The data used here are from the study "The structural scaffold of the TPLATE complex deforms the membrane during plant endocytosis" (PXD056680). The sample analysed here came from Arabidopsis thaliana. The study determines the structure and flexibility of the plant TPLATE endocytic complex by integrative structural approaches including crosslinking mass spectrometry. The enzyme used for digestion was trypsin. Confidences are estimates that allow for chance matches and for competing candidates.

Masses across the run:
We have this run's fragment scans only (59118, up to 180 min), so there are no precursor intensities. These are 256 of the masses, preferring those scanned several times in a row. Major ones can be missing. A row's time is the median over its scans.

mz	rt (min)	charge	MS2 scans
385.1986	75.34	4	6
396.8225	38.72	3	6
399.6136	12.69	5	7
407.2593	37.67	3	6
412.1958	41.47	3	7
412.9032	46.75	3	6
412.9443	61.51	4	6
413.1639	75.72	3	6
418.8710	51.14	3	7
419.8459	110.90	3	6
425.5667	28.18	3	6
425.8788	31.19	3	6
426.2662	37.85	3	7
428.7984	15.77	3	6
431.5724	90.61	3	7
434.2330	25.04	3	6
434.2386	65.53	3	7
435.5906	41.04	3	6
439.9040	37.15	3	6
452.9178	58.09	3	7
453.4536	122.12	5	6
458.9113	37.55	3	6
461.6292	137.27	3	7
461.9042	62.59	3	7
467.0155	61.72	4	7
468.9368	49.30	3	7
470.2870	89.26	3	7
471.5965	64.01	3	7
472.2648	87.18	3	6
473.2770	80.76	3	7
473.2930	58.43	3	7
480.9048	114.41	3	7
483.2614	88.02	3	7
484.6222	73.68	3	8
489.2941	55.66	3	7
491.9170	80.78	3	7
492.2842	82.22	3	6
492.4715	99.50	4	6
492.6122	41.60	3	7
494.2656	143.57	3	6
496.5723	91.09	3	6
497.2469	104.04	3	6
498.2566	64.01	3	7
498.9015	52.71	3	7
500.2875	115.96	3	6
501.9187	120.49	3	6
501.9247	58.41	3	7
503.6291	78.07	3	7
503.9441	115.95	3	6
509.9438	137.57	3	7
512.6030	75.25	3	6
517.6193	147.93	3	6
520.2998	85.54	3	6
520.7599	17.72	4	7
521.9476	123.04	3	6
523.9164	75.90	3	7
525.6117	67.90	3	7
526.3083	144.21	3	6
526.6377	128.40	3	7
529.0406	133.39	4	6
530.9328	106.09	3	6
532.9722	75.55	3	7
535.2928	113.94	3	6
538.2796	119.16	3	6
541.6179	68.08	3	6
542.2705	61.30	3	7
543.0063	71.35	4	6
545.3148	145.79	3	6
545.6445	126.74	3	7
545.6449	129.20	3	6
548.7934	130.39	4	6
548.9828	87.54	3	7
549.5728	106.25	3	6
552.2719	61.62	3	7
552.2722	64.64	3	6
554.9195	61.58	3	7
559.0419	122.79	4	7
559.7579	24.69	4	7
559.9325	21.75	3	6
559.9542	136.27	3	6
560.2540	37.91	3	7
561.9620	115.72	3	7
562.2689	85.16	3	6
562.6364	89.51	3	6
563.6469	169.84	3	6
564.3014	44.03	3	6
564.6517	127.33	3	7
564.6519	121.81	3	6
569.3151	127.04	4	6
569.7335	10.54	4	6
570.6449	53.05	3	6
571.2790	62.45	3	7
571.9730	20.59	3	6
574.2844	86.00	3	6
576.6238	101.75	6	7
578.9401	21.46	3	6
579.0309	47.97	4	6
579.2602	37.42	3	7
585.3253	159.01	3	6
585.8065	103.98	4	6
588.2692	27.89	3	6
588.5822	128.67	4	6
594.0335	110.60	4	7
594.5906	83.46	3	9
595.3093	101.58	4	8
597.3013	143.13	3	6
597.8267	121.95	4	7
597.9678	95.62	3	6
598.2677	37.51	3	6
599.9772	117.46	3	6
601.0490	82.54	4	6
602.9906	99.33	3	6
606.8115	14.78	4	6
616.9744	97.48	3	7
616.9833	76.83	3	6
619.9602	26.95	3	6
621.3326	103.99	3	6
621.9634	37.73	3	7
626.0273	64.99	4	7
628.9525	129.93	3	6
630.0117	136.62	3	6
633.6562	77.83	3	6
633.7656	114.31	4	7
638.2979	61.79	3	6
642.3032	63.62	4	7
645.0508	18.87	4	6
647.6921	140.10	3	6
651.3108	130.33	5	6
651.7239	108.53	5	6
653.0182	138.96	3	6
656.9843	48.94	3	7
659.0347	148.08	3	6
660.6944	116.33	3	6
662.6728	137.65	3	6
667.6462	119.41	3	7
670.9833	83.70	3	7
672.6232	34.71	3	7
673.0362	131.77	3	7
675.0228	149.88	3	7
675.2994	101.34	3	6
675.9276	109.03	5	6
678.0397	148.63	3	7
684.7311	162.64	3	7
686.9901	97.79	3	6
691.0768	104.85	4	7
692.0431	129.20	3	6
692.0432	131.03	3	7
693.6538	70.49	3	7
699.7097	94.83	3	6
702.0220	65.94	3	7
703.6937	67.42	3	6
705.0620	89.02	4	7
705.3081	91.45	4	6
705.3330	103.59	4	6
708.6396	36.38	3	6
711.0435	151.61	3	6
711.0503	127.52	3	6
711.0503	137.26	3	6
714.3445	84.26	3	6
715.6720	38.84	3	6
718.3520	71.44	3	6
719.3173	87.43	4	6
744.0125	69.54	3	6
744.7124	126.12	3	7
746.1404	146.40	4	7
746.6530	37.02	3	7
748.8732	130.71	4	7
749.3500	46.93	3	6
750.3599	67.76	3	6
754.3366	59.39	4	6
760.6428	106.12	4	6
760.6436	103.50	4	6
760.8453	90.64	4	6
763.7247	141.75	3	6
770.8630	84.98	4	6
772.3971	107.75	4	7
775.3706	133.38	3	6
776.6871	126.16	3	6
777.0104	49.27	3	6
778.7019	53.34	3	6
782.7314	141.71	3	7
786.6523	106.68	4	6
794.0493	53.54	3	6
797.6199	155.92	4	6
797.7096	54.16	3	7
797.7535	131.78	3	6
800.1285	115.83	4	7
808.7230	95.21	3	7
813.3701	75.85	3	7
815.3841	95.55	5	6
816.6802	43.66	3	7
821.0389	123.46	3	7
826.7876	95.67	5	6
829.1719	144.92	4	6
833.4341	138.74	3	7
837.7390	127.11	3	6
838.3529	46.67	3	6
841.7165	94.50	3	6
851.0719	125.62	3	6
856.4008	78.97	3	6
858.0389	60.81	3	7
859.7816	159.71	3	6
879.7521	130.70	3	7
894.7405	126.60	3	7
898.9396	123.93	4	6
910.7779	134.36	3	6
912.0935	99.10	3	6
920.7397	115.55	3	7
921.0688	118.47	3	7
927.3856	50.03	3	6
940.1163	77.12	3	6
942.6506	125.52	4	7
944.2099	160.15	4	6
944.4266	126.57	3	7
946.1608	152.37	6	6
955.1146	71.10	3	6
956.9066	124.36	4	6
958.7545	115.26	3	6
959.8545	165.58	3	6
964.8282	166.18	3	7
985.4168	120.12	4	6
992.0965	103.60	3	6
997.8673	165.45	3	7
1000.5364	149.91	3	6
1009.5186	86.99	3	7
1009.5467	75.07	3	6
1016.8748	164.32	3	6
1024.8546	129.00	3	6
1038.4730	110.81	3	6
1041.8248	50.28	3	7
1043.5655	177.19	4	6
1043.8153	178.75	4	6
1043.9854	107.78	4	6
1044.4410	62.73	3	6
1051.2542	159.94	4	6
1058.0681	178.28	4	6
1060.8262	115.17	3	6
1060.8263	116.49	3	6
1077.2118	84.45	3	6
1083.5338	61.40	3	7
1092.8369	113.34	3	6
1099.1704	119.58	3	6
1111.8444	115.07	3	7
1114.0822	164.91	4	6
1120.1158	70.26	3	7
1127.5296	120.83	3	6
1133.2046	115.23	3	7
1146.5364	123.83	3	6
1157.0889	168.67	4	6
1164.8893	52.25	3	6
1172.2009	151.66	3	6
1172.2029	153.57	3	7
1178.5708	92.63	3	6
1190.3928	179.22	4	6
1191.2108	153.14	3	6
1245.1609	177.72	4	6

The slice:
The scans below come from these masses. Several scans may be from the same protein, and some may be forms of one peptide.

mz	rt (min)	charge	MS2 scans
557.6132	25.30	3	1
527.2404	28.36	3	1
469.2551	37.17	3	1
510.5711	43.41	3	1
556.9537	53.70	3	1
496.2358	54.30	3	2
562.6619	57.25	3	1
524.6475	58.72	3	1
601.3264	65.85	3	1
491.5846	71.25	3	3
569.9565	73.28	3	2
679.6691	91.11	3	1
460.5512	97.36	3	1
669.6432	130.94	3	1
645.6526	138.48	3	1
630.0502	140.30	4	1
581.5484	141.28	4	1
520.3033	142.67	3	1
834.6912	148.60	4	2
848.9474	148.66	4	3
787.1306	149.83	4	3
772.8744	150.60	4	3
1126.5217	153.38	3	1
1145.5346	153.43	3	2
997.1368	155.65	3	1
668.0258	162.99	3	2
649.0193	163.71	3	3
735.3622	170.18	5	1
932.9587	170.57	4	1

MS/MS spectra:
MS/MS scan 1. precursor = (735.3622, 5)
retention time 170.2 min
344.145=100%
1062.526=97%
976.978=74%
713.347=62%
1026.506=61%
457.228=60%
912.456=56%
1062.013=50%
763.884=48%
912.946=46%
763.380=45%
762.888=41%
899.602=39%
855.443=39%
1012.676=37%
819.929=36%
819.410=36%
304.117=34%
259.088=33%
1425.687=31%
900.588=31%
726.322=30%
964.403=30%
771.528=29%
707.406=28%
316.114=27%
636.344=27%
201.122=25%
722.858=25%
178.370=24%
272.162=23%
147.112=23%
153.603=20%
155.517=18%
Matched peaks:
1425.687 y12
713.347 y12²⁺
762.888 y13²⁺
819.410 y14²⁺
912.456 y16²⁺
976.978 y17²⁺
1026.506 y18²⁺
1062.013 y19²⁺
1062.526 y29³⁺
272.162 b3
964.403 b9
201.122 internal IS
316.114 internal EDA
344.145 internal VED
457.228 internal EN(+0.98)LV
Likeliest peptide: SAISETMEN(+0.98)LVSSSLAVEDALVGLFDHSDHTLQR
Probability: 0.65
Not ruled out: SAISETMENLVSSSLAVEDALVGLFDHSDHTLQR isolated at M+1, probability 0.25
Either deamidation, or the instrument picked a heavier isotope.
From: Acetyl-CoA carboxylase 2 (ACC2, F4I1L3)

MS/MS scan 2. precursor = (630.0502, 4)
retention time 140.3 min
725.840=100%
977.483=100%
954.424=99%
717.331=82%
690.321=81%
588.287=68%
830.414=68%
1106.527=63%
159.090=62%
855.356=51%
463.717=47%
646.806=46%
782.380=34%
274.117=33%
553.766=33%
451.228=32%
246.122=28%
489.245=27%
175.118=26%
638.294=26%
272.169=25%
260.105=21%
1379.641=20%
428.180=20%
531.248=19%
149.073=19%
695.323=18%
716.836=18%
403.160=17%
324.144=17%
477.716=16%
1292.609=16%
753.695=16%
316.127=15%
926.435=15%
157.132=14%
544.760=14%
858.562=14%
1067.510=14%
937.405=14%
Matched peaks:
175.118 y1
451.228 y3
588.287 y4
717.331 y5
830.414 y6
977.483 y7
489.245 y7²⁺
1106.527 y8
553.766 y8²⁺
1292.609 y9
646.806 y9²⁺
1379.641 y10
690.321 y10²⁺
725.840 y11²⁺
782.380 y12²⁺
260.105 b2
855.356 b7
428.180 b7²⁺
954.424 b8
477.716 b8²⁺
1067.510 b9
544.760 y8-H2O²⁺
638.294 y9-NH3²⁺
716.836 y11-H2O²⁺
937.405 b8-NH3
926.435 a8
246.122 internal SW-CO
274.117 internal SW
316.127 internal WE
324.144 internal WH
403.160 internal SWE
159.090 imm. W
Likeliest peptide: MQWHQSGVIASWEFLEHFER
Probability: 0.99
Not ruled out: none close
From: Acetyl-CoA carboxylase 2 (ACC2, F4I1L3)

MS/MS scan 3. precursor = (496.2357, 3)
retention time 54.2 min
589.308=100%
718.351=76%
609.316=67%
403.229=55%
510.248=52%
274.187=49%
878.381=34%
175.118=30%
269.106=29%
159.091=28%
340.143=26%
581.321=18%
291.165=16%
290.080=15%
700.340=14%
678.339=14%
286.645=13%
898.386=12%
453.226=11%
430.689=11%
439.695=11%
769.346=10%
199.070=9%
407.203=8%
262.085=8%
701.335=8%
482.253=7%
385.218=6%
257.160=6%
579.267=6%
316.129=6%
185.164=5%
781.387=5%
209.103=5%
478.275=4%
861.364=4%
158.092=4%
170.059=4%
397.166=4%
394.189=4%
Matched peaks:
175.118 y1
274.187 y2
403.229 y3
589.308 y4
718.351 y5
878.381 y6
439.695 y6²⁺
269.106 b2
340.143 b3
453.226 b4
510.248 b5
609.316 b6
769.346 b7
898.386 b8
158.092 y1-NH3
257.160 y2-NH3
385.218 y3-H2O
286.645 y4-NH3²⁺
700.340 y5-H2O
430.689 y6-H2O²⁺
482.253 a5
581.321 a6
209.103 internal HA
262.085 internal C(+57.02)E-CO
290.080 internal C(+57.02)E
316.129 internal EW
159.091 imm. W
Likeliest peptide: MHALGVC(+57.02)EWEVR
Probability: 0.99
Not ruled out: none close
From: Acetyl-CoA carboxylase 2 (ACC2, F4I1L3)

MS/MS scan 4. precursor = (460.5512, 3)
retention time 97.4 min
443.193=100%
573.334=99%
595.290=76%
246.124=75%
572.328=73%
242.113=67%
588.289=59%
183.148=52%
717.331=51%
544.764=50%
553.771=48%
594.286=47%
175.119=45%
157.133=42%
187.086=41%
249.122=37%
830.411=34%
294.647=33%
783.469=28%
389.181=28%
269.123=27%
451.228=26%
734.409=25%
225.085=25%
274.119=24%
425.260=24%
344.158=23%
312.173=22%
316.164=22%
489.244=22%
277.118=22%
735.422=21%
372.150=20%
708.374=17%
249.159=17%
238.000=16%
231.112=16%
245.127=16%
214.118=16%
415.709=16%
Against scan 2, this peptide measures about 1137.54 Da lighter. The peaks in common include that scan's y1, y3, y4, y5, y6, y7²⁺ and y8²⁺.
Matched peaks:
175.119 y1
451.228 y3
588.289 y4
294.647 y4²⁺
717.331 y5
830.411 y6
415.709 y6²⁺
489.244 y7²⁺
553.771 y8²⁺
274.119 b2
544.764 y8-H2O²⁺
246.124 a2
Likeliest peptide: SWEFLEHFER
Probability: 0.99
Not ruled out: none close
From: Acetyl-CoA carboxylase 2 (ACC2, F4I1L3)

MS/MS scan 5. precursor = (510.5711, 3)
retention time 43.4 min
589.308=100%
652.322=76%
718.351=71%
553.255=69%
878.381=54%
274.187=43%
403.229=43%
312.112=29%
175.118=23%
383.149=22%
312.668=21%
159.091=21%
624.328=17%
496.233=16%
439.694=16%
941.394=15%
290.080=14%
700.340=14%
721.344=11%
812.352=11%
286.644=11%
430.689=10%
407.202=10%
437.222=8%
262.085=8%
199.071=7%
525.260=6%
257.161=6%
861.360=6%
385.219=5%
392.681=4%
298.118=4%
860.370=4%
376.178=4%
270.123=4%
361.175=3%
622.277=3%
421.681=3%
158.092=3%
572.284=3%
Compared with scan 3, this peptide measures about 43.01 Da heavier. The peaks in common include that scan's y1, y2, y3, y4, y5, y6 and y6²⁺. Moved by the same mass: scan 3's b2 to 312.112, b3 to 383.149, b4 to 496.233, b5 to 553.255, b6 to 652.322.
Matched peaks:
175.118 y1
274.187 y2
403.229 y3
589.308 y4
718.351 y5
878.381 y6
439.694 y6²⁺
312.112 b2
383.149 b3
496.233 b4
553.255 b5
652.322 b6
812.352 b7
941.394 b8
158.092 y1-NH3
257.161 y2-NH3
385.219 y3-H2O
572.284 y4-NH3
286.644 y4-NH3²⁺
700.340 y5-H2O
860.370 y6-H2O
861.360 y6-NH3
430.689 y6-H2O²⁺
525.260 a5
624.328 a6
262.085 internal C(+57.02)E-CO
290.080 internal C(+57.02)E
159.091 imm. W
Likeliest peptide: (+43.01)-MHALGVC(+57.02)EWEVR
Probability: 0.85
Not ruled out: none close
From: Acetyl-CoA carboxylase 2 (ACC2, F4I1L3)

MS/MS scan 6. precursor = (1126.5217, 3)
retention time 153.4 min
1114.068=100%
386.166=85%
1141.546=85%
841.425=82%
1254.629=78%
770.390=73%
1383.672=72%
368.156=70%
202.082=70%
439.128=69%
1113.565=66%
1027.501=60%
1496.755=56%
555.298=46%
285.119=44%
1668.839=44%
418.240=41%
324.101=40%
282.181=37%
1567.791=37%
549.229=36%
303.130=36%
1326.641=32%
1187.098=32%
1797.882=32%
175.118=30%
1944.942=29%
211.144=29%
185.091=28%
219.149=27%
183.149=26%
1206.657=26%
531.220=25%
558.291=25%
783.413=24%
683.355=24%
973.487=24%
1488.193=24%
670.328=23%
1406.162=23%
Matched peaks:
175.118 y1
418.240 y4
555.298 y5
683.355 y6
770.390 y7
841.425 y8
1027.501 y9
1141.546 y10
1254.629 y11
1383.672 y12
1496.755 y13
1567.791 y14
1668.839 y15
1797.882 y16
1944.942 y17
1113.565 y20²⁺
1187.098 y21²⁺
1406.162 y24²⁺
202.082 b2
303.130 b3
285.119 b3-H2O
386.166 b4-H2O
549.229 b5-H2O
183.149 internal PL-CO
211.144 internal PL
282.181 internal PLA
324.101 internal YC(+57.02)
439.128 internal C(+57.02)YD
558.291 internal PLAFE
1114.068 y20²⁺ 13C
Likeliest peptide: SNTTYC(+57.02)YDFPLAFETALELNWASQHSGVR
Probability: 0.99
Not ruled out: none close
From: Acetyl-CoA carboxylase 2 (ACC2, F4I1L3)

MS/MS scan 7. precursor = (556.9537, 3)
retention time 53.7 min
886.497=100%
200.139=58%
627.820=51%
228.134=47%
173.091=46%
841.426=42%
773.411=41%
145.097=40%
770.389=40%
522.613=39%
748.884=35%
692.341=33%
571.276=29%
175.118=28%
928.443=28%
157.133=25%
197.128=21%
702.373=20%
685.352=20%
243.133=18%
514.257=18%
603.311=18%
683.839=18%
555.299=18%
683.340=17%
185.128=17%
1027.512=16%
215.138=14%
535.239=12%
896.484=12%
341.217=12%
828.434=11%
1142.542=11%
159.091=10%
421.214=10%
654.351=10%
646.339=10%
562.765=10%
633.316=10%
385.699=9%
Compared with scan 6, the neutral mass is about 1708.70 Da lighter. The peaks in common include that scan's y1, y5, y7, y8 and y9.
Matched peaks:
175.118 y1
555.299 y5
770.389 y7
385.699 y7²⁺
841.426 y8
421.214 y8²⁺
1027.512 y9
514.257 y9²⁺
571.276 y10²⁺
627.820 y11²⁺
692.341 y12²⁺
748.884 y13²⁺
173.091 b2
562.765 y10-NH3²⁺
683.340 y12-H2O²⁺
145.097 a2
157.133 internal AL-CO
185.128 internal AL
200.139 internal LN-CO
215.138 internal LE-CO
228.134 internal LN
243.133 internal LE
159.091 imm. W
683.839 y12-H2O²⁺ 13C
Likeliest peptide: TALELNWASQHSGVR
Probability: 0.99
Not ruled out: none close
From: Acetyl-CoA carboxylase 2 (ACC2, F4I1L3)

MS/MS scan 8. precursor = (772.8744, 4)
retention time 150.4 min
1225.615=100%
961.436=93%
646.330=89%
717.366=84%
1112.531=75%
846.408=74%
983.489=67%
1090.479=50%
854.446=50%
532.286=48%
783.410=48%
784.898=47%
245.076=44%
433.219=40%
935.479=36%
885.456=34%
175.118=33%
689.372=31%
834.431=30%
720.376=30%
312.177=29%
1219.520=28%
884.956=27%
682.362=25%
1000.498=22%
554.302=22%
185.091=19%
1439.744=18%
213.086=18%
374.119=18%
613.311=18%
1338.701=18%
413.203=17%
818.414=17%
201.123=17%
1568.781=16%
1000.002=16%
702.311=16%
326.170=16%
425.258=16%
Matched peaks:
175.118 y1
312.177 y2
425.258 y3
554.302 y4
682.362 y5
783.410 y6
854.446 y7
983.489 y8
1112.531 y9
1225.615 y10
613.311 y10²⁺
1338.701 y11
1439.744 y12
720.376 y12²⁺
1568.781 y13
784.898 y13²⁺
834.431 y14²⁺
884.956 y15²⁺
935.479 y16²⁺
1000.002 y17²⁺
433.219 b3
532.286 b4
646.330 b5
717.366 b6
846.408 b7
961.436 b8
1090.479 b9
1219.520 b10
702.311 b12-H2O²⁺
689.372 a6
818.414 a7
201.123 internal TV
245.076 internal ED
374.119 internal EDE
885.456 y15²⁺ 13C
1000.498 y17²⁺ 13C
Likeliest peptide: RFEVNAEDEETTVETILEEATQEIHR
Probability: 0.99
Not ruled out: none close
From: Acetyl-CoA carboxylase 2 (ACC2, F4I1L3)

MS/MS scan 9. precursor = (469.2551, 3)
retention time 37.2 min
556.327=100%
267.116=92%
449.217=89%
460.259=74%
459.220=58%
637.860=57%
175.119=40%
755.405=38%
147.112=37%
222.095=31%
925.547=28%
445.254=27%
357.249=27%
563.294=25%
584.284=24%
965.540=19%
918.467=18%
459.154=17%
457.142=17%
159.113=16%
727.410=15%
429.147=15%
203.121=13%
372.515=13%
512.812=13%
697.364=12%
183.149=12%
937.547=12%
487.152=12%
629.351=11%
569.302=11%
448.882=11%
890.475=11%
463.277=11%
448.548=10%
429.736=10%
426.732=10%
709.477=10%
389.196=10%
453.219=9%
Matched peaks:
147.112 y1
357.249 y3
709.477 y6
925.547 y8
463.277 y8²⁺
512.812 y9²⁺
556.327 y10²⁺
637.860 y11²⁺
629.351 y11-NH3²⁺
267.116 a2
Likeliest peptide: MYSVTDRPVPIK
Probability: 0.99
Not ruled out: none close
From: Acetyl-CoA carboxylase 2 (ACC2, F4I1L3)

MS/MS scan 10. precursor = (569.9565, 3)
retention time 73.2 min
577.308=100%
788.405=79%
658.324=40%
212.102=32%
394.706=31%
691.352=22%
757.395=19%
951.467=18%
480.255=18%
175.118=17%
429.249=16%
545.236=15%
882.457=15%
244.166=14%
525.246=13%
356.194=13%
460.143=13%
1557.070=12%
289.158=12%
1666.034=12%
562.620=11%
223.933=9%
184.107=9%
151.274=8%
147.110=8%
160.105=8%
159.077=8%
Matched peaks:
175.118 y1
480.255 y4
577.308 y5
289.158 y5²⁺
691.352 y6
788.405 y7
394.706 y7²⁺
951.467 y8
545.236 b4
658.324 b5
757.395 b6
184.107 internal PN-CO
212.102 internal PN
Likeliest peptide: (+43.01)-LMEQLVYPNPAAYR
Probability: 0.85
Not ruled out: none close
From: Acetyl-CoA carboxylase 2 (ACC2, F4I1L3) (or a close relative)

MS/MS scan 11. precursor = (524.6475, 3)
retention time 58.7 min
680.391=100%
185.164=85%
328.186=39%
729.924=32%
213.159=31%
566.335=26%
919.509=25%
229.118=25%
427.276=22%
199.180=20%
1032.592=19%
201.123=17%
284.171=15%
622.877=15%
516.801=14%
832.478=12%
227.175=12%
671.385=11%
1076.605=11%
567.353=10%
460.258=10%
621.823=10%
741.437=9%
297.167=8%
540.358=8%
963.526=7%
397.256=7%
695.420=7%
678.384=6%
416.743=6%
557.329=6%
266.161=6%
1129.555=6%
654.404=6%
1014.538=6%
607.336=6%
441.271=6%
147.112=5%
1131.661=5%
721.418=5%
Matched peaks:
147.112 y1
284.171 y2
397.256 y3
695.420 y6
832.478 y7
416.743 y7²⁺
919.509 y8
460.258 y8²⁺
1032.592 y9
516.801 y9²⁺
1131.661 y10
566.335 y10²⁺
622.877 y11²⁺
680.391 y12²⁺
729.924 y13²⁺
213.159 b2
328.186 b3
441.271 b4
266.161 y2-H2O
557.329 y10-H2O²⁺
671.385 y12-H2O²⁺
721.418 y13-NH3²⁺
185.164 a2
199.180 internal II-CO
201.123 internal LS
227.175 internal II
229.118 internal DI
Likeliest peptide: IVDIVLSHQGIIHK
Probability: 0.99
Not ruled out: none close
From: Acetyl-CoA carboxylase 2 (ACC2, F4I1L3)

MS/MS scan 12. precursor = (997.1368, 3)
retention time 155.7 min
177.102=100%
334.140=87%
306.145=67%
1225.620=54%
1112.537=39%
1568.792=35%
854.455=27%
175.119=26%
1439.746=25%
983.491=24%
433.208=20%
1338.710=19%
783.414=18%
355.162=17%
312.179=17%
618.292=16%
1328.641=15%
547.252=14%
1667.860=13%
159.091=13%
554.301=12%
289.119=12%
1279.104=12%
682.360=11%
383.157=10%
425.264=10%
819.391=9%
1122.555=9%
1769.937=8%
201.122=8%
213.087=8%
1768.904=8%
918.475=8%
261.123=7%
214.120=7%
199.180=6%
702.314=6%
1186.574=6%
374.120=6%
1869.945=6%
Relative to scan 8, this peptide measures about 99.08 Da lighter. Recurring here: that scan's y6, y7, y8, y9, y10, y11, y12 and y13. Moved by the same mass: scan 8's b3 to 334.140 (b2 here), b4 to 433.208 (b3 here), b5 to 547.252 (b4 here), b6 to 618.292 (b5 here).
Matched peaks:
175.119 y1
312.179 y2
425.264 y3
554.301 y4
682.360 y5
783.414 y6
854.455 y7
983.491 y8
1112.537 y9
1225.620 y10
1338.710 y11
1439.746 y12
1568.792 y13
1667.860 y14
1768.904 y15
1869.945 y16
1186.574 y20²⁺
1279.104 y22²⁺
1328.641 y23²⁺
334.140 b2
433.208 b3
547.252 b4
618.292 b5
177.102 a1
306.145 a2
201.122 internal TV
214.120 internal VN
374.120 internal EDE
Likeliest peptide: (+57.02)-FEVNAEDEETTVETILEEATQEIHR
Probability: 0.70
Not ruled out: none close
From: Acetyl-CoA carboxylase 2 (ACC2, F4I1L3), if the peptide is right

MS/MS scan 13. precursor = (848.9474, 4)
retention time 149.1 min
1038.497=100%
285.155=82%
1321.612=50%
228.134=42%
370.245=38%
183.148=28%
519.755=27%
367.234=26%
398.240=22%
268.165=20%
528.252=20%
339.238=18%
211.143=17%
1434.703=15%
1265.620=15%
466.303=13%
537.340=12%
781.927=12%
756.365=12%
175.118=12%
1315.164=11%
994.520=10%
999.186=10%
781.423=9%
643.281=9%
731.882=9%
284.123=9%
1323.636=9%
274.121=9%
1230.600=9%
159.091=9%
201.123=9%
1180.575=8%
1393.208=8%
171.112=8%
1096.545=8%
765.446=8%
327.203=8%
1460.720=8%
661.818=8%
Matched peaks:
175.118 y1
528.252 y4
643.281 y5
756.365 y6
1038.497 y9
519.755 y9²⁺
1321.612 y12
1434.703 y13
1180.575 y21²⁺
1265.620 y23²⁺
1315.164 y24²⁺
1393.208 y26²⁺
999.186 y28³⁺
171.112 b1
228.134 b2
285.155 b3
398.240 b4
370.245 a4
183.148 internal IP-CO
201.123 internal TV
211.143 internal IP
268.165 internal GIP
284.123 internal PAD
327.203 internal GVVA
367.234 internal PIGV
466.303 internal PIGVV
537.340 internal PIGVVA
Likeliest peptide: (+57.02)-LGGIPIGVVAVETQTVMHVIPADPGQLDSHER
Probability: 0.40
Not ruled out: none close
From: Acetyl-CoA carboxylase 2 (ACC2, F4I1L3), if the peptide is right

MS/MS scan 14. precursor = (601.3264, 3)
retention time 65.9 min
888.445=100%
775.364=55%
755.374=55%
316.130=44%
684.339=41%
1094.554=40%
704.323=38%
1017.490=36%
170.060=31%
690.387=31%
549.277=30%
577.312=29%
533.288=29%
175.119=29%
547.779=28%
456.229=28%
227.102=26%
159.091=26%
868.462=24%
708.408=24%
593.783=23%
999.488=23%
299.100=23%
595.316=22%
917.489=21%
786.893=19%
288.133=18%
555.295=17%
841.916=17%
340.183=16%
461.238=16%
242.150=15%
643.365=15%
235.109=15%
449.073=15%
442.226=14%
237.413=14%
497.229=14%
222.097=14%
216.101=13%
Matched peaks:
175.119 y1
456.229 y4
555.295 y5
684.339 y6
755.374 y7
868.462 y8
1094.554 y10
547.779 y10²⁺
595.316 b6
708.408 b7
577.312 b6-H2O
690.387 b7-H2O
340.183 internal IPE
Likeliest peptide: HVLSASIPEIAEVSGHR
Probability: 0.99
Not ruled out: none close
From: Dicer-like protein 4 (DCL4, P84634)

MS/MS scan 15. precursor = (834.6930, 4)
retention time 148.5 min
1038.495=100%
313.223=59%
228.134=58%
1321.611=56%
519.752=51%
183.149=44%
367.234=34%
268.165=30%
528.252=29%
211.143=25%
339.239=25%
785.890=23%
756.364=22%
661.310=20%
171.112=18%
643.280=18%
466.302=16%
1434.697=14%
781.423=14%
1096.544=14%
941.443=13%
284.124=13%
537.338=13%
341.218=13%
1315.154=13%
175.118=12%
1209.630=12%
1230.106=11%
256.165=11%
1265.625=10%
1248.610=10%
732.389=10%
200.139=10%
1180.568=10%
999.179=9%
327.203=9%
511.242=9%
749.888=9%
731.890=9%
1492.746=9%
Matched peaks:
175.118 y1
528.252 y4
643.280 y5
756.364 y6
941.443 y8
1038.495 y9
519.752 y9²⁺
1321.611 y12
661.310 y12²⁺
1434.697 y13
1180.568 y21²⁺
1230.106 y22²⁺
1265.625 y23²⁺
1315.154 y24²⁺
999.179 y28³⁺
171.112 b2
228.134 b3
341.218 b4
511.242 y9-NH3²⁺
200.139 a3
313.223 a4
183.149 internal IP-CO
211.143 internal IP
256.165 internal GVV
268.165 internal GIP
284.124 internal PAD
327.203 internal GVVA
367.234 internal PIGV
466.302 internal PIGVV
537.338 internal PIGVVA
Likeliest peptide: LGGIPIGVVAVETQTVMHVIPADPGQLDSHER
Probability: 0.90
Not ruled out: none close
From: Acetyl-CoA carboxylase 2 (ACC2, F4I1L3)

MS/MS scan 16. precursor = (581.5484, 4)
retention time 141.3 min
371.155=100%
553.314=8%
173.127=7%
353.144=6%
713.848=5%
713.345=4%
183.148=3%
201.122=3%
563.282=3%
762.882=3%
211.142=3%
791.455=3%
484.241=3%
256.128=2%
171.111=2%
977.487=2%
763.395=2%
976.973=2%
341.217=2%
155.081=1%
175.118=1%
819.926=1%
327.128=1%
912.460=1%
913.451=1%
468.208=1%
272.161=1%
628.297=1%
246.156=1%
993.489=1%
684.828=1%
Matched peaks:
175.118 y1
993.489 y8
628.297 y10²⁺
684.828 y11²⁺
713.345 y12²⁺
762.882 y13²⁺
912.460 y16²⁺
976.973 y17²⁺
201.122 b2
272.161 b3
173.127 a2
713.848 y12²⁺ 13C
Likeliest peptide: SLAVEDALVGLFDHSDHTLQR
Probability: 0.90
Not ruled out: none close
From: Acetyl-CoA carboxylase 2 (ACC2, F4I1L3) (or a close relative)

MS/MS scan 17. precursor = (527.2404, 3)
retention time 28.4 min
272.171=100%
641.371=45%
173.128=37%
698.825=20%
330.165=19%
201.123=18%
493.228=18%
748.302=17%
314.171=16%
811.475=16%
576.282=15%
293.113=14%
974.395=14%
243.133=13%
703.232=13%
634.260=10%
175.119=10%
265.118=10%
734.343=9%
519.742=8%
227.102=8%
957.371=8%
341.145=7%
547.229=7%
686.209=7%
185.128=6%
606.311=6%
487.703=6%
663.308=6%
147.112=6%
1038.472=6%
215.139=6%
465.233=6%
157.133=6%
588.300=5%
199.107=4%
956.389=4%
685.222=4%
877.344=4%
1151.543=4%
Matched peaks:
175.119 y1
272.171 y2
547.229 y4
634.260 y5
748.302 y6
877.344 y7
974.395 y8
487.703 y8²⁺
201.123 b2
330.165 b3
493.228 b4
606.311 b5
956.389 y8-H2O
957.371 y8-NH3
588.300 b5-H2O
173.128 a2
465.233 a4
199.107 internal PE-CO
227.102 internal PE
265.118 internal EY-CO
293.113 internal EY
341.145 internal PEN
703.232 internal PENSC(+57.02)D
Likeliest peptide: TVEYIPENSC(+57.02)DPR
Probability: 0.99
Not ruled out: none close
From: Acetyl-CoA carboxylase 2 (ACC2, F4I1L3)

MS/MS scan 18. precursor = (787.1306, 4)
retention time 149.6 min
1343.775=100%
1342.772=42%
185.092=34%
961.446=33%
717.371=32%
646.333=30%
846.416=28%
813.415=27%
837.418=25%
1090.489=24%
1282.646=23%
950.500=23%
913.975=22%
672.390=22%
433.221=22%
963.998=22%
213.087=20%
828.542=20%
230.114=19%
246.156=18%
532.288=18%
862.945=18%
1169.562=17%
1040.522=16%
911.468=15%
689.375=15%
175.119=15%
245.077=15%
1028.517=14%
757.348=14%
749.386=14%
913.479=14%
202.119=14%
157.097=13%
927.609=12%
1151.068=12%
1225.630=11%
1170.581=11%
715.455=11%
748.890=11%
Against scan 8, the neutral mass is about 57.02 Da heavier. Shared peaks include scan 8's b3, b4, b5, b6, b7, b8, b9 and y1. Moved by the same mass, divided by the ion's charge: scan 8's y7 to 911.468, y8 to 1040.522, y9 to 1169.562, y10 to 1282.646, y12²⁺ to 748.890.
Matched peaks:
175.119 y1
911.468 y7
1040.522 y8
1169.562 y9
1282.646 y10
748.890 y12²⁺
813.415 y13²⁺
862.945 y14²⁺
913.479 y15²⁺
963.998 y16²⁺
1028.517 y17²⁺
433.221 b3
532.288 b4
646.333 b5
717.371 b6
846.416 b7
961.446 b8
1090.489 b9
689.375 y11-H2O²⁺
202.119 internal TQ-CO
230.114 internal TQ
245.077 internal ED
749.386 y12²⁺ 13C
913.975 y15²⁺ 13C
Likeliest peptide: RFEVNAEDEETTVETILEEATQEIH(+57.02)R
Probability: 0.60
Not ruled out: RFEVNAEDEETTVETILEEATQE(+57.02)IHR, probability 0.15
These differ only in where the modification sits.
From: Acetyl-CoA carboxylase 2 (ACC2, F4I1L3), if the peptide is right

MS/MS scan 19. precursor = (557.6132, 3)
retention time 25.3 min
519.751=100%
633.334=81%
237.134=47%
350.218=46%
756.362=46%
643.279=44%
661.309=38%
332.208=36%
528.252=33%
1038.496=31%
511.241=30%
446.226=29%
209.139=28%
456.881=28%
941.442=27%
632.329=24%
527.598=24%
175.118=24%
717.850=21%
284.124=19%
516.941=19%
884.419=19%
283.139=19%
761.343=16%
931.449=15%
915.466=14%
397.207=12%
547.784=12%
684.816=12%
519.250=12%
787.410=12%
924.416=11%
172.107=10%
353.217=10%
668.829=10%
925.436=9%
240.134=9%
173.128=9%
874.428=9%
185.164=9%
Relative to scan 15, the neutral mass is about 1664.93 Da lighter. The peaks in common include scan 15's y1, y4, y5, y6, y8, y9, y9²⁺ and y12²⁺.
Matched peaks:
175.118 y1
528.252 y4
643.279 y5
756.362 y6
884.419 y7
941.442 y8
1038.496 y9
519.751 y9²⁺
661.309 y12²⁺
717.850 y13²⁺
237.134 b2
350.218 b3
633.334 b6
787.410 b8
915.466 b9
924.416 y8-NH3
511.241 y9-NH3²⁺
332.208 b3-H2O
209.139 a2
283.139 internal PGQ
284.124 internal PAD
397.207 internal IPAD
Likeliest peptide: HVIPADPGQLDSHER
Probability: 0.99
Not ruled out: none close
From: Acetyl-CoA carboxylase 2 (ACC2, F4I1L3)

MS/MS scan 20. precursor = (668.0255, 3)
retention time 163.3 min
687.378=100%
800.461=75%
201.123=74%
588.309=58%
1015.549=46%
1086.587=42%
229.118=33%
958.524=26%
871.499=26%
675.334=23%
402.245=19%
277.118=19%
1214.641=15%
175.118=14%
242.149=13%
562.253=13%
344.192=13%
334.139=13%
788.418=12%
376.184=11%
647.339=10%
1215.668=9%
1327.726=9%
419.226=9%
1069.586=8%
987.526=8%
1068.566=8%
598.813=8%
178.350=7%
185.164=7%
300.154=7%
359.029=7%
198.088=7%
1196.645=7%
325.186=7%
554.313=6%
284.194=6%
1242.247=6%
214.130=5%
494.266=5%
Matched peaks:
175.118 y1
402.245 y3
588.309 y4
687.378 y5
344.192 y5²⁺
800.461 y6
871.499 y7
958.524 y8
1015.549 y9
1086.587 y10
1214.641 y11
1327.726 y12
229.118 b2
376.184 b3
562.253 b5
675.334 b6
788.418 b7
1068.566 y10-H2O
1196.645 y11-H2O
201.123 a2
647.339 a6
242.149 internal LQ
277.118 internal FE
284.194 internal GIL
300.154 internal EGI
334.139 internal FEG
Likeliest peptide: DLFEGILQAGSAIVE(+57.02)NLR
Probability: 0.90
Not ruled out: none close
From: Acetyl-CoA carboxylase 2 (ACC2, F4I1L3)

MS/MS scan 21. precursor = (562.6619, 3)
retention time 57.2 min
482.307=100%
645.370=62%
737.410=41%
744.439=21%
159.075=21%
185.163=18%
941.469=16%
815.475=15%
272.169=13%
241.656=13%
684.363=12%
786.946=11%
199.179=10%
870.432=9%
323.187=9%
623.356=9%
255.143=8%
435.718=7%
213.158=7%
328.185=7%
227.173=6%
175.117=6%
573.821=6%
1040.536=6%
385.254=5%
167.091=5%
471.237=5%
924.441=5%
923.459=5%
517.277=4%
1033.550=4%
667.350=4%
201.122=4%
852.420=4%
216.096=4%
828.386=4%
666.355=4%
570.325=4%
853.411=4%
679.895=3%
Against scan 11, the neutral mass is about 114.04 Da heavier. Recurring here: that scan's b2 and b3. Moved by the same mass, divided by the ion's charge: that scan's y8 to 1033.550 (y9 here), y8²⁺ to 517.277 (y9²⁺ here), y9²⁺ to 573.821 (y10²⁺ here), y10²⁺ to 623.356 (y11²⁺ here), y11²⁺ to 679.895 (y12²⁺ here).
Matched peaks:
1033.550 y9
517.277 y9²⁺
573.821 y10²⁺
623.356 y11²⁺
679.895 y12²⁺
737.410 y13²⁺
786.946 y14²⁺
213.158 b2
328.185 b3
185.163 a2
Likeliest peptide: IVDIVLSHQGIIHKN
Probability: 0.90
Not ruled out: none close
From: Acetyl-CoA carboxylase 2 (ACC2, F4I1L3)

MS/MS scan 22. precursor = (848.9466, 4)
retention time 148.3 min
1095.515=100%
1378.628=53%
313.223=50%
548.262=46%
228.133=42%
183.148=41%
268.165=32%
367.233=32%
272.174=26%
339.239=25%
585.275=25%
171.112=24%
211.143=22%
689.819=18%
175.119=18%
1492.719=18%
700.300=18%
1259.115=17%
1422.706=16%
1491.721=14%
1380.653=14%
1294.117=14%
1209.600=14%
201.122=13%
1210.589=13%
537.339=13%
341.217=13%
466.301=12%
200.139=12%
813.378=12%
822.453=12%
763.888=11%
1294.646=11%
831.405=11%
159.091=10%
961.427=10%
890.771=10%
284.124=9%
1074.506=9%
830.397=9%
Matched peaks:
175.119 y1
585.275 y4
700.300 y5
813.378 y6
1095.515 y9
548.262 y9²⁺
1378.628 y12
689.819 y12²⁺
1491.721 y13
1294.117 y23²⁺
171.112 b2
228.133 b3
341.217 b4
200.139 a3
313.223 a4
183.148 internal IP-CO
201.122 internal TV
211.143 internal IP
268.165 internal GIP
284.124 internal PAD
367.233 internal PIGV
466.301 internal PIGVV
537.339 internal PIGVVA
1492.719 y13 13C
Likeliest peptide: LGGIPIGVVAVETQTVMHVIPADPGQLDSH(+57.02)ER
Probability: 0.30
Not ruled out: LGGIPIGVVAVETQTVMHVIPADPGQLDSHE(+57.02)R, probability 0.05
These differ only in where the modification sits.
From: Acetyl-CoA carboxylase 2 (ACC2, F4I1L3), if the peptide is right

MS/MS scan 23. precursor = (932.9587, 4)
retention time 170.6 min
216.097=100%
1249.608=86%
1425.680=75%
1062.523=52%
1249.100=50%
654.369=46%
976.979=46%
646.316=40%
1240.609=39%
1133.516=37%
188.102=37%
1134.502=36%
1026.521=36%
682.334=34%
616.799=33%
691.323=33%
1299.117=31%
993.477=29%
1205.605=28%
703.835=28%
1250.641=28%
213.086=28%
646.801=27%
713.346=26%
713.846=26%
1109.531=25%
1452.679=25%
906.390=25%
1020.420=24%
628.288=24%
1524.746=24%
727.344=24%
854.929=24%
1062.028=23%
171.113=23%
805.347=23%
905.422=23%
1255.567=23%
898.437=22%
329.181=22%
Relative to scan 16, the neutral mass is about 1405.64 Da heavier. The peaks in common include that scan's y8, y10²⁺, y12²⁺ and y17²⁺.
Matched peaks:
654.369 y5
993.477 y8
1255.567 y10
628.288 y10²⁺
1425.680 y12
713.346 y12²⁺
1524.746 y13
854.929 y15²⁺
976.979 y17²⁺
1026.521 y18²⁺
1062.028 y19²⁺
1205.605 y22²⁺
1249.100 y23²⁺
216.097 b2
329.181 b3
646.316 b6
906.390 b8
1020.420 b9
1133.516 b10
1240.609 y23-NH3²⁺
188.102 a2
171.113 internal AV
713.846 y12²⁺ 13C
1062.523 y19²⁺ 13C
1249.608 y23²⁺ 13C
Likeliest peptide: (+57.02)-SAISETMENLVSSSLAVEDALVGLFDHSDHTLQR
Probability: 0.70
Not ruled out: none close
From: Acetyl-CoA carboxylase 2 (ACC2, F4I1L3), if the peptide is right

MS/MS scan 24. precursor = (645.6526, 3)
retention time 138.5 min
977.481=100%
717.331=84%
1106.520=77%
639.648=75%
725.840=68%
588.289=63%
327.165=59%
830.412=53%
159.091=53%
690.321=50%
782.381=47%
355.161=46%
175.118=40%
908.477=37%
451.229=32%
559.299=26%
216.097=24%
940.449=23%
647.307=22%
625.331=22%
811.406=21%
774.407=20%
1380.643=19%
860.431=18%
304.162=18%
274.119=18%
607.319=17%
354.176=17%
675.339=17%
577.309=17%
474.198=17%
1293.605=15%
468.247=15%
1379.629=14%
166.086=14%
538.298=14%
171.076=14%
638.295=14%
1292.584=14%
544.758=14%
Relative to scan 4, the neutral mass is about 555.30 Da heavier. The peaks in common include that scan's y1, y3, y4, y5 and y6.
Matched peaks:
175.118 y1
304.162 y2
451.229 y3
588.289 y4
717.331 y5
830.412 y6
977.481 y7
1106.520 y8
1379.629 y10
690.321 y10²⁺
725.840 y11²⁺
782.381 y12²⁺
860.431 y14²⁺
216.097 b2
544.758 y8-H2O²⁺
638.295 y9-NH3²⁺
354.176 b4-H2O
355.161 b4-NH3
468.247 b5-NH3
538.298 b6-H2O
625.331 b7-H2O
811.406 b8-H2O
940.449 b9-H2O
639.648 precursor-H2O³⁺
274.119 internal SW
474.198 internal ASWE
159.091 imm. W
1380.643 y10 13C
Likeliest peptide: QSGVIASWEFLEHFER
Probability: 0.99
Not ruled out: none close
From: Acetyl-CoA carboxylase 2 (ACC2, F4I1L3)

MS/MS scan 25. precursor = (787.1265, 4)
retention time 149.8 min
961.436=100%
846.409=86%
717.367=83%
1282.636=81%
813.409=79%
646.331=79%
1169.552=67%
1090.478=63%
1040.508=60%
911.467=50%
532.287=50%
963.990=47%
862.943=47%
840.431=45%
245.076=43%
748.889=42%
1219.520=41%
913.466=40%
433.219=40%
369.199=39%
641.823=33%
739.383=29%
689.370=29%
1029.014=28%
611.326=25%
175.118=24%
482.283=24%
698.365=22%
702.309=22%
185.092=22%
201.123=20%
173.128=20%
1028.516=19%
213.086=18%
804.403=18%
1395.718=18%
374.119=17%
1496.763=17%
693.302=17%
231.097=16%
Against scan 8, the neutral mass is about 57.01 Da heavier. Recurring here: scan 8's b4, b5, b6, b7, b8, b9, b10 and y1. Moved by the same mass: that scan's y5 to 739.383, y6 to 840.431, y7 to 911.467, y8 to 1040.508, y9 to 1169.552.
Matched peaks:
175.118 y1
369.199 y2
482.283 y3
611.326 y4
739.383 y5
840.431 y6
911.467 y7
1040.508 y8
1169.552 y9
1282.636 y10
641.823 y10²⁺
1395.718 y11
698.365 y11²⁺
1496.763 y12
748.889 y12²⁺
813.409 y13²⁺
862.943 y14²⁺
913.466 y15²⁺
963.990 y16²⁺
1028.516 y17²⁺
433.219 b3
532.287 b4
646.331 b5
717.367 b6
846.409 b7
961.436 b8
1090.478 b9
1219.520 b10
804.403 y13-H2O²⁺
702.309 b12-H2O²⁺
689.370 a6
173.128 internal TV-CO
201.123 internal TV
213.086 internal ET-H2O
231.097 internal ET
245.076 internal ED
374.119 internal EDE
1029.014 y17²⁺ 13C
Likeliest peptide: RFEVNAEDEETTVETILEEATQEIH(+57.02)R
Probability: 0.90
Not ruled out: none close
From: Acetyl-CoA carboxylase 2 (ACC2, F4I1L3)

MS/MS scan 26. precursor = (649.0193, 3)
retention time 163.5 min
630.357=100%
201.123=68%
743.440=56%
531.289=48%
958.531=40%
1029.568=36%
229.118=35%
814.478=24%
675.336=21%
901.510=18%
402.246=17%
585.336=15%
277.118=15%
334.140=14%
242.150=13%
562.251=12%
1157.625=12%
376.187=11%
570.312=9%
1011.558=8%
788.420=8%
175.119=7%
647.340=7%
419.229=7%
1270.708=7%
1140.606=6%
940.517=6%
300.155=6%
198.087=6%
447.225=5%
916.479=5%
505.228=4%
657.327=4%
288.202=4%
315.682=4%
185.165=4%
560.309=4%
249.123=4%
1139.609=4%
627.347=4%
Compared with scan 20, the neutral mass is about 57.02 Da lighter. Recurring here: scan 20's b2, b3, b5, b6, b7, y1 and y3. Moved by the same mass, divided by the ion's charge: that scan's y4 to 531.289, y5 to 630.357, y5²⁺ to 315.682, y6 to 743.440, y7 to 814.478.
Matched peaks:
175.119 y1
288.202 y2
402.246 y3
531.289 y4
630.357 y5
315.682 y5²⁺
743.440 y6
814.478 y7
901.510 y8
958.531 y9
1029.568 y10
1157.625 y11
1270.708 y12
229.118 b2
376.187 b3
505.228 b4
562.251 b5
675.336 b6
788.420 b7
916.479 b8
940.517 y9-H2O
1011.558 y10-H2O
1139.609 y11-H2O
1140.606 y11-NH3
570.312 y11-H2O²⁺
627.347 y12-NH3²⁺
657.327 b6-H2O
201.123 a2
647.340 a6
242.150 internal LQ
249.123 internal FE-CO
277.118 internal FE
300.155 internal EGI
334.140 internal FEG
447.225 internal LFEG
Likeliest peptide: DLFEGILQAGSAIVENLR
Probability: 0.99
Not ruled out: none close
From: Acetyl-CoA carboxylase 2 (ACC2, F4I1L3)

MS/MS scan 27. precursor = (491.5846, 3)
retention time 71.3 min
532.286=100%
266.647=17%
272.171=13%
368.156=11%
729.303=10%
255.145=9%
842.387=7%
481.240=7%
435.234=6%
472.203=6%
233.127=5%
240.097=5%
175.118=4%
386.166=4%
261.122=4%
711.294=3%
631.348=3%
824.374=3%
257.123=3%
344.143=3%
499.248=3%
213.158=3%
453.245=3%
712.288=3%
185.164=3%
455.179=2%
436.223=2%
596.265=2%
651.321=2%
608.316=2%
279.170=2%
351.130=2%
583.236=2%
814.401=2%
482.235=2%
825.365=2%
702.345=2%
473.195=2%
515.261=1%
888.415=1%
Matched peaks:
175.118 y1
272.171 y2
435.234 y3
532.286 y4
266.647 y4²⁺
631.348 y5
608.316 y10²⁺
386.166 b3
499.248 b4
729.303 b6
842.387 b7
255.145 y2-NH3
515.261 y4-NH3
240.097 b2-H2O
368.156 b3-H2O
481.240 b4-H2O
596.265 b5-H2O
711.294 b6-H2O
824.374 b7-H2O
825.365 b7-NH3
185.164 internal LV-CO
213.158 internal LV
233.127 internal PY-CO
257.123 internal QQ
261.122 internal PY
344.143 internal IDD
472.203 internal QIDD
Likeliest peptide: EQQIDDLVPYPR
Probability: 0.99
Not ruled out: none close
From: Acetyl-CoA carboxylase 2 (ACC2, F4I1L3)

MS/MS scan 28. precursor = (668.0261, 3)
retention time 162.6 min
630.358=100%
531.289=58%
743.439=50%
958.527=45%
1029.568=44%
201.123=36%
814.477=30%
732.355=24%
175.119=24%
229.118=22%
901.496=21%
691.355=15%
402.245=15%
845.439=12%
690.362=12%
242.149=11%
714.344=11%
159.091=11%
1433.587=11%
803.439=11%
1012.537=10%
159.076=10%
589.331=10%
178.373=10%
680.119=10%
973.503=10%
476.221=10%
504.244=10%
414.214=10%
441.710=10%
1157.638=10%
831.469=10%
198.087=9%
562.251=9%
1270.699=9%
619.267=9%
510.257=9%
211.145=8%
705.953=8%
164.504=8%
The same precursor as scan 20. A modification may sit on another residue here, which would move the fragments between the two sites. Recurring here: scan 20's b2, y1 and y3.
Matched peaks:
175.119 y1
402.245 y3
531.289 y4
630.358 y5
743.439 y6
814.477 y7
958.527 y9
1029.568 y10
1270.699 y12
229.118 b2
562.251 b4
619.267 b5
732.355 b6
845.439 b7
973.503 b8
1012.537 y10-NH3
714.344 b6-H2O
201.123 a2
159.076 internal SA
242.149 internal LQ
504.244 internal LFE(+57.02)G
Likeliest peptide: DLFE(+57.02)GILQAGSAIVENLR
Probability: 0.70
Not ruled out: none close
From: Acetyl-CoA carboxylase 2 (ACC2, F4I1L3), if the peptide is right

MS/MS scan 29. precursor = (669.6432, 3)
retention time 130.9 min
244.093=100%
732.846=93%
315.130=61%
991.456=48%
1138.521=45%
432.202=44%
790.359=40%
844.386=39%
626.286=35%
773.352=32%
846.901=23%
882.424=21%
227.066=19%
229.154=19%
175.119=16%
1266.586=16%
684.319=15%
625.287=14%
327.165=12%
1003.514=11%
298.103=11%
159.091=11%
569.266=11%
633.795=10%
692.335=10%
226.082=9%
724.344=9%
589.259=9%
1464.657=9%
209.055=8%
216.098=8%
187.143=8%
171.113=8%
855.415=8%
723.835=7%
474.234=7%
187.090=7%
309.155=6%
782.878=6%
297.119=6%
Matched peaks:
175.119 y1
432.202 y3
569.266 y4
626.286 y5
773.352 y6
844.386 y7
991.456 y8
1138.521 y9
1266.586 y10
633.795 y10²⁺
684.319 y11²⁺
732.846 y12²⁺
790.359 y13²⁺
846.901 y14²⁺
882.424 y15²⁺
244.093 b2
315.130 b3
625.287 y10-NH3²⁺
723.835 y12-H2O²⁺
226.082 b2-H2O
227.066 b2-NH3
297.119 b3-H2O
298.103 b3-NH3
216.098 a2
309.155 internal PTQ-H2O
327.165 internal PTQ
474.234 internal PTQF
Likeliest peptide: DQALDPTQFFAFGHPC(+57.02)R
Probability: 0.99
Not ruled out: none close
From: Dicer-like protein 4 (DCL4, P84634)

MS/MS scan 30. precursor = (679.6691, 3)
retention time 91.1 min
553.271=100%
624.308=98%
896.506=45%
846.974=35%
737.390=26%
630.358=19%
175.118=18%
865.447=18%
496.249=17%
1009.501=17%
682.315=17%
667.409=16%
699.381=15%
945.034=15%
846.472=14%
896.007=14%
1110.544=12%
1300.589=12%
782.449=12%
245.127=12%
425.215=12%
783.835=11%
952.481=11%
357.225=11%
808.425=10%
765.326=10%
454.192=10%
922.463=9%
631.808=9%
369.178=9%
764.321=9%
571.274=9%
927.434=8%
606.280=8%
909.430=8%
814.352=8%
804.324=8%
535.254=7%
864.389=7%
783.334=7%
Matched peaks:
175.118 y1
425.215 y3
496.249 y4
553.271 y5
624.308 y6
737.390 y7
808.425 y8
865.447 y9
952.481 y10
1009.501 y11
1110.544 y12
571.274 b6
814.352 b8
927.434 b9
1300.589 b14
245.127 y2-NH3
535.254 y5-H2O
454.192 b5-H2O
909.430 b9-H2O
Likeliest peptide: EDGLGVENLTGSGAIAGAYSR
Probability: 0.99
Not ruled out: none close
From: Acetyl-CoA carboxylase 2 (ACC2, F4I1L3)

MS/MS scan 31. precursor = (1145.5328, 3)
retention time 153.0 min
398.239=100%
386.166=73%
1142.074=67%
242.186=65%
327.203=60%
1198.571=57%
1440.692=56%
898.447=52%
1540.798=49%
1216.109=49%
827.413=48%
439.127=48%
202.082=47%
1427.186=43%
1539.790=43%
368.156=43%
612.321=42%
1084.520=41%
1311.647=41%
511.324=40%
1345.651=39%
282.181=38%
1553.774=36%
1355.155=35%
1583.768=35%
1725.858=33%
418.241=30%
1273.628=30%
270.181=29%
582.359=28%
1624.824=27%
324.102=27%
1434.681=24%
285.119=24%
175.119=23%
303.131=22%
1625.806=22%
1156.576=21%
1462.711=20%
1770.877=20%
Relative to scan 6, the neutral mass is about 57.03 Da heavier. The peaks in common include that scan's b2, b3, y1 and y4. Moved by the same mass: scan 6's y5 to 612.321, y7 to 827.413, y8 to 898.447, y9 to 1084.520, y10 to 1198.571.
Matched peaks:
175.119 y1
418.241 y4
612.321 y5
827.413 y7
898.447 y8
1084.520 y9
1198.571 y10
1311.647 y11
1440.692 y12
1553.774 y13
1624.824 y14
1725.858 y15
1142.074 y20²⁺
1434.681 y24²⁺
202.082 b2
303.131 b3
1345.651 y23-H2O²⁺
285.119 b3-H2O
386.166 b4-H2O
282.181 internal PLA
324.102 internal YC(+57.02)
439.127 internal C(+57.02)YD
Likeliest peptide: SNTTYC(+57.02)YDFPLAFETALELNWASQH(+57.02)SGVR
Probability: 0.90
Not ruled out: none close
From: Acetyl-CoA carboxylase 2 (ACC2, F4I1L3)

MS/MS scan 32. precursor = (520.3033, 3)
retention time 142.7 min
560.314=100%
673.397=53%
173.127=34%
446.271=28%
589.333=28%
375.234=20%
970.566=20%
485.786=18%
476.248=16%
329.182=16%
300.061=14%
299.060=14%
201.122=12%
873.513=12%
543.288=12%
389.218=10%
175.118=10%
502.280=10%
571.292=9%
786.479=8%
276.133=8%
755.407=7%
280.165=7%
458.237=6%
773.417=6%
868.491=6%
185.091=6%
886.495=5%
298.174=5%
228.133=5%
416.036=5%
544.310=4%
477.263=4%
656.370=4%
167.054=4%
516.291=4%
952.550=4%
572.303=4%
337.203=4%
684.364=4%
Matched peaks:
175.118 y1
375.234 y3
446.271 y4
560.314 y5
673.397 y6
337.203 y6²⁺
786.479 y7
873.513 y8
970.566 y9
485.786 y9²⁺
201.122 b2
329.182 b3
476.248 b4
589.333 b5
773.417 b7
886.495 b8
543.288 y5-NH3
656.370 y6-NH3
952.550 y9-H2O
458.237 b4-H2O
572.303 b5-NH3
755.407 b7-H2O
868.491 b8-H2O
173.127 a2
185.091 internal PS
228.133 internal IN
276.133 internal QF
280.165 internal LPS-H2O
298.174 internal LPS
389.218 internal LQF
Likeliest peptide: SLQFLPSIINASLR
Probability: 0.99
Not ruled out: none close
From: Acetyl-CoA carboxylase 2 (ACC2, F4I1L3)

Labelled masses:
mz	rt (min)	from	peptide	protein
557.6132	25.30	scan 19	HVIPADPGQLDSHER	ACC2
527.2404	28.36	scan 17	TVEYIPENSC(+57.02)DPR	ACC2
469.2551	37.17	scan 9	MYSVTDRPVPIK	ACC2
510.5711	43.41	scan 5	(+43.01)-MHALGVC(+57.02)EWEVR	ACC2
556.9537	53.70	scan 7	TALELNWASQHSGVR	ACC2
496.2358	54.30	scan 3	MHALGVC(+57.02)EWEVR	ACC2
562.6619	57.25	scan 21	IVDIVLSHQGIIHKN	ACC2
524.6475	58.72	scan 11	IVDIVLSHQGIIHK	ACC2
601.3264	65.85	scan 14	HVLSASIPEIAEVSGHR	DCL4
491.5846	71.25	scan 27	EQQIDDLVPYPR	ACC2
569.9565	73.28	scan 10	(+43.01)-LMEQLVYPNPAAYR	ACC2 (or a close relative)
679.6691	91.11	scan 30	EDGLGVENLTGSGAIAGAYSR	ACC2
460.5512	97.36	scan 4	SWEFLEHFER	ACC2
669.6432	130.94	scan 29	DQALDPTQFFAFGHPC(+57.02)R	DCL4
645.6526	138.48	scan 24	QSGVIASWEFLEHFER	ACC2
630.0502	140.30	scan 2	MQWHQSGVIASWEFLEHFER	ACC2
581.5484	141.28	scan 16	SLAVEDALVGLFDHSDHTLQR	ACC2 (or a close relative)
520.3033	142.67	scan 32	SLQFLPSIINASLR	ACC2
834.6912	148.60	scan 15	LGGIPIGVVAVETQTVMHVIPADPGQLDSHER	ACC2
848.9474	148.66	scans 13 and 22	(+57.02)-LGGIPIGVVAVETQTVMHVIPADPGQLDSHER (only a guess)	ACC2, if the peptide is right
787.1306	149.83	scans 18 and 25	RFEVNAEDEETTVETILEEATQEIH(+57.02)R	ACC2
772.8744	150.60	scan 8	RFEVNAEDEETTVETILEEATQEIHR	ACC2
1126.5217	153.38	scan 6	SNTTYC(+57.02)YDFPLAFETALELNWASQHSGVR	ACC2
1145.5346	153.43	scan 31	SNTTYC(+57.02)YDFPLAFETALELNWASQH(+57.02)SGVR	ACC2
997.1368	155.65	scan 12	(+57.02)-FEVNAEDEETTVETILEEATQEIHR (uncertain)	ACC2, if the peptide is right
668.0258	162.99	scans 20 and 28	DLFEGILQAGSAIVE(+57.02)NLR	ACC2
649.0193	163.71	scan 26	DLFEGILQAGSAIVENLR	ACC2
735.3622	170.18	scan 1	SAISETMEN(+0.98)LVSSSLAVEDALVGLFDHSDHTLQR (uncertain)	ACC2
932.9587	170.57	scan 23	(+57.02)-SAISETMENLVSSSLAVEDALVGLFDHSDHTLQR (uncertain)	ACC2, if the peptide is right

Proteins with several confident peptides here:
- Scans 1, 2, 3, 4, 5, 6, 7, 8, 9, 10, 11, 15, 16, 17, 19, 20, 21, 24, 25, 26, 27, 30, 31 and 32: 20 peptides of Acetyl-CoA carboxylase 2 (ACC2, F4I1L3). These scans cover residues 1044-1058, 1064-1077, 1138-1171, 1193-1212, 1244-1257, 1393-1404, 1479-1516, 1522-1533, 1610-1638, 1807-1827, 1940-1952, 1993-2024 and 2070-2087 of its 2355 residues. 2 of the peptides could also come from a close relative. Scans 12, 13, 18, 22, 23 and 28 may belong here too.
- Scans 14 and 29: 2 peptides of Dicer-like protein 4 (DCL4, P84634). These scans cover residues 1086-1102 and 1177-1193 of its 1702 residues.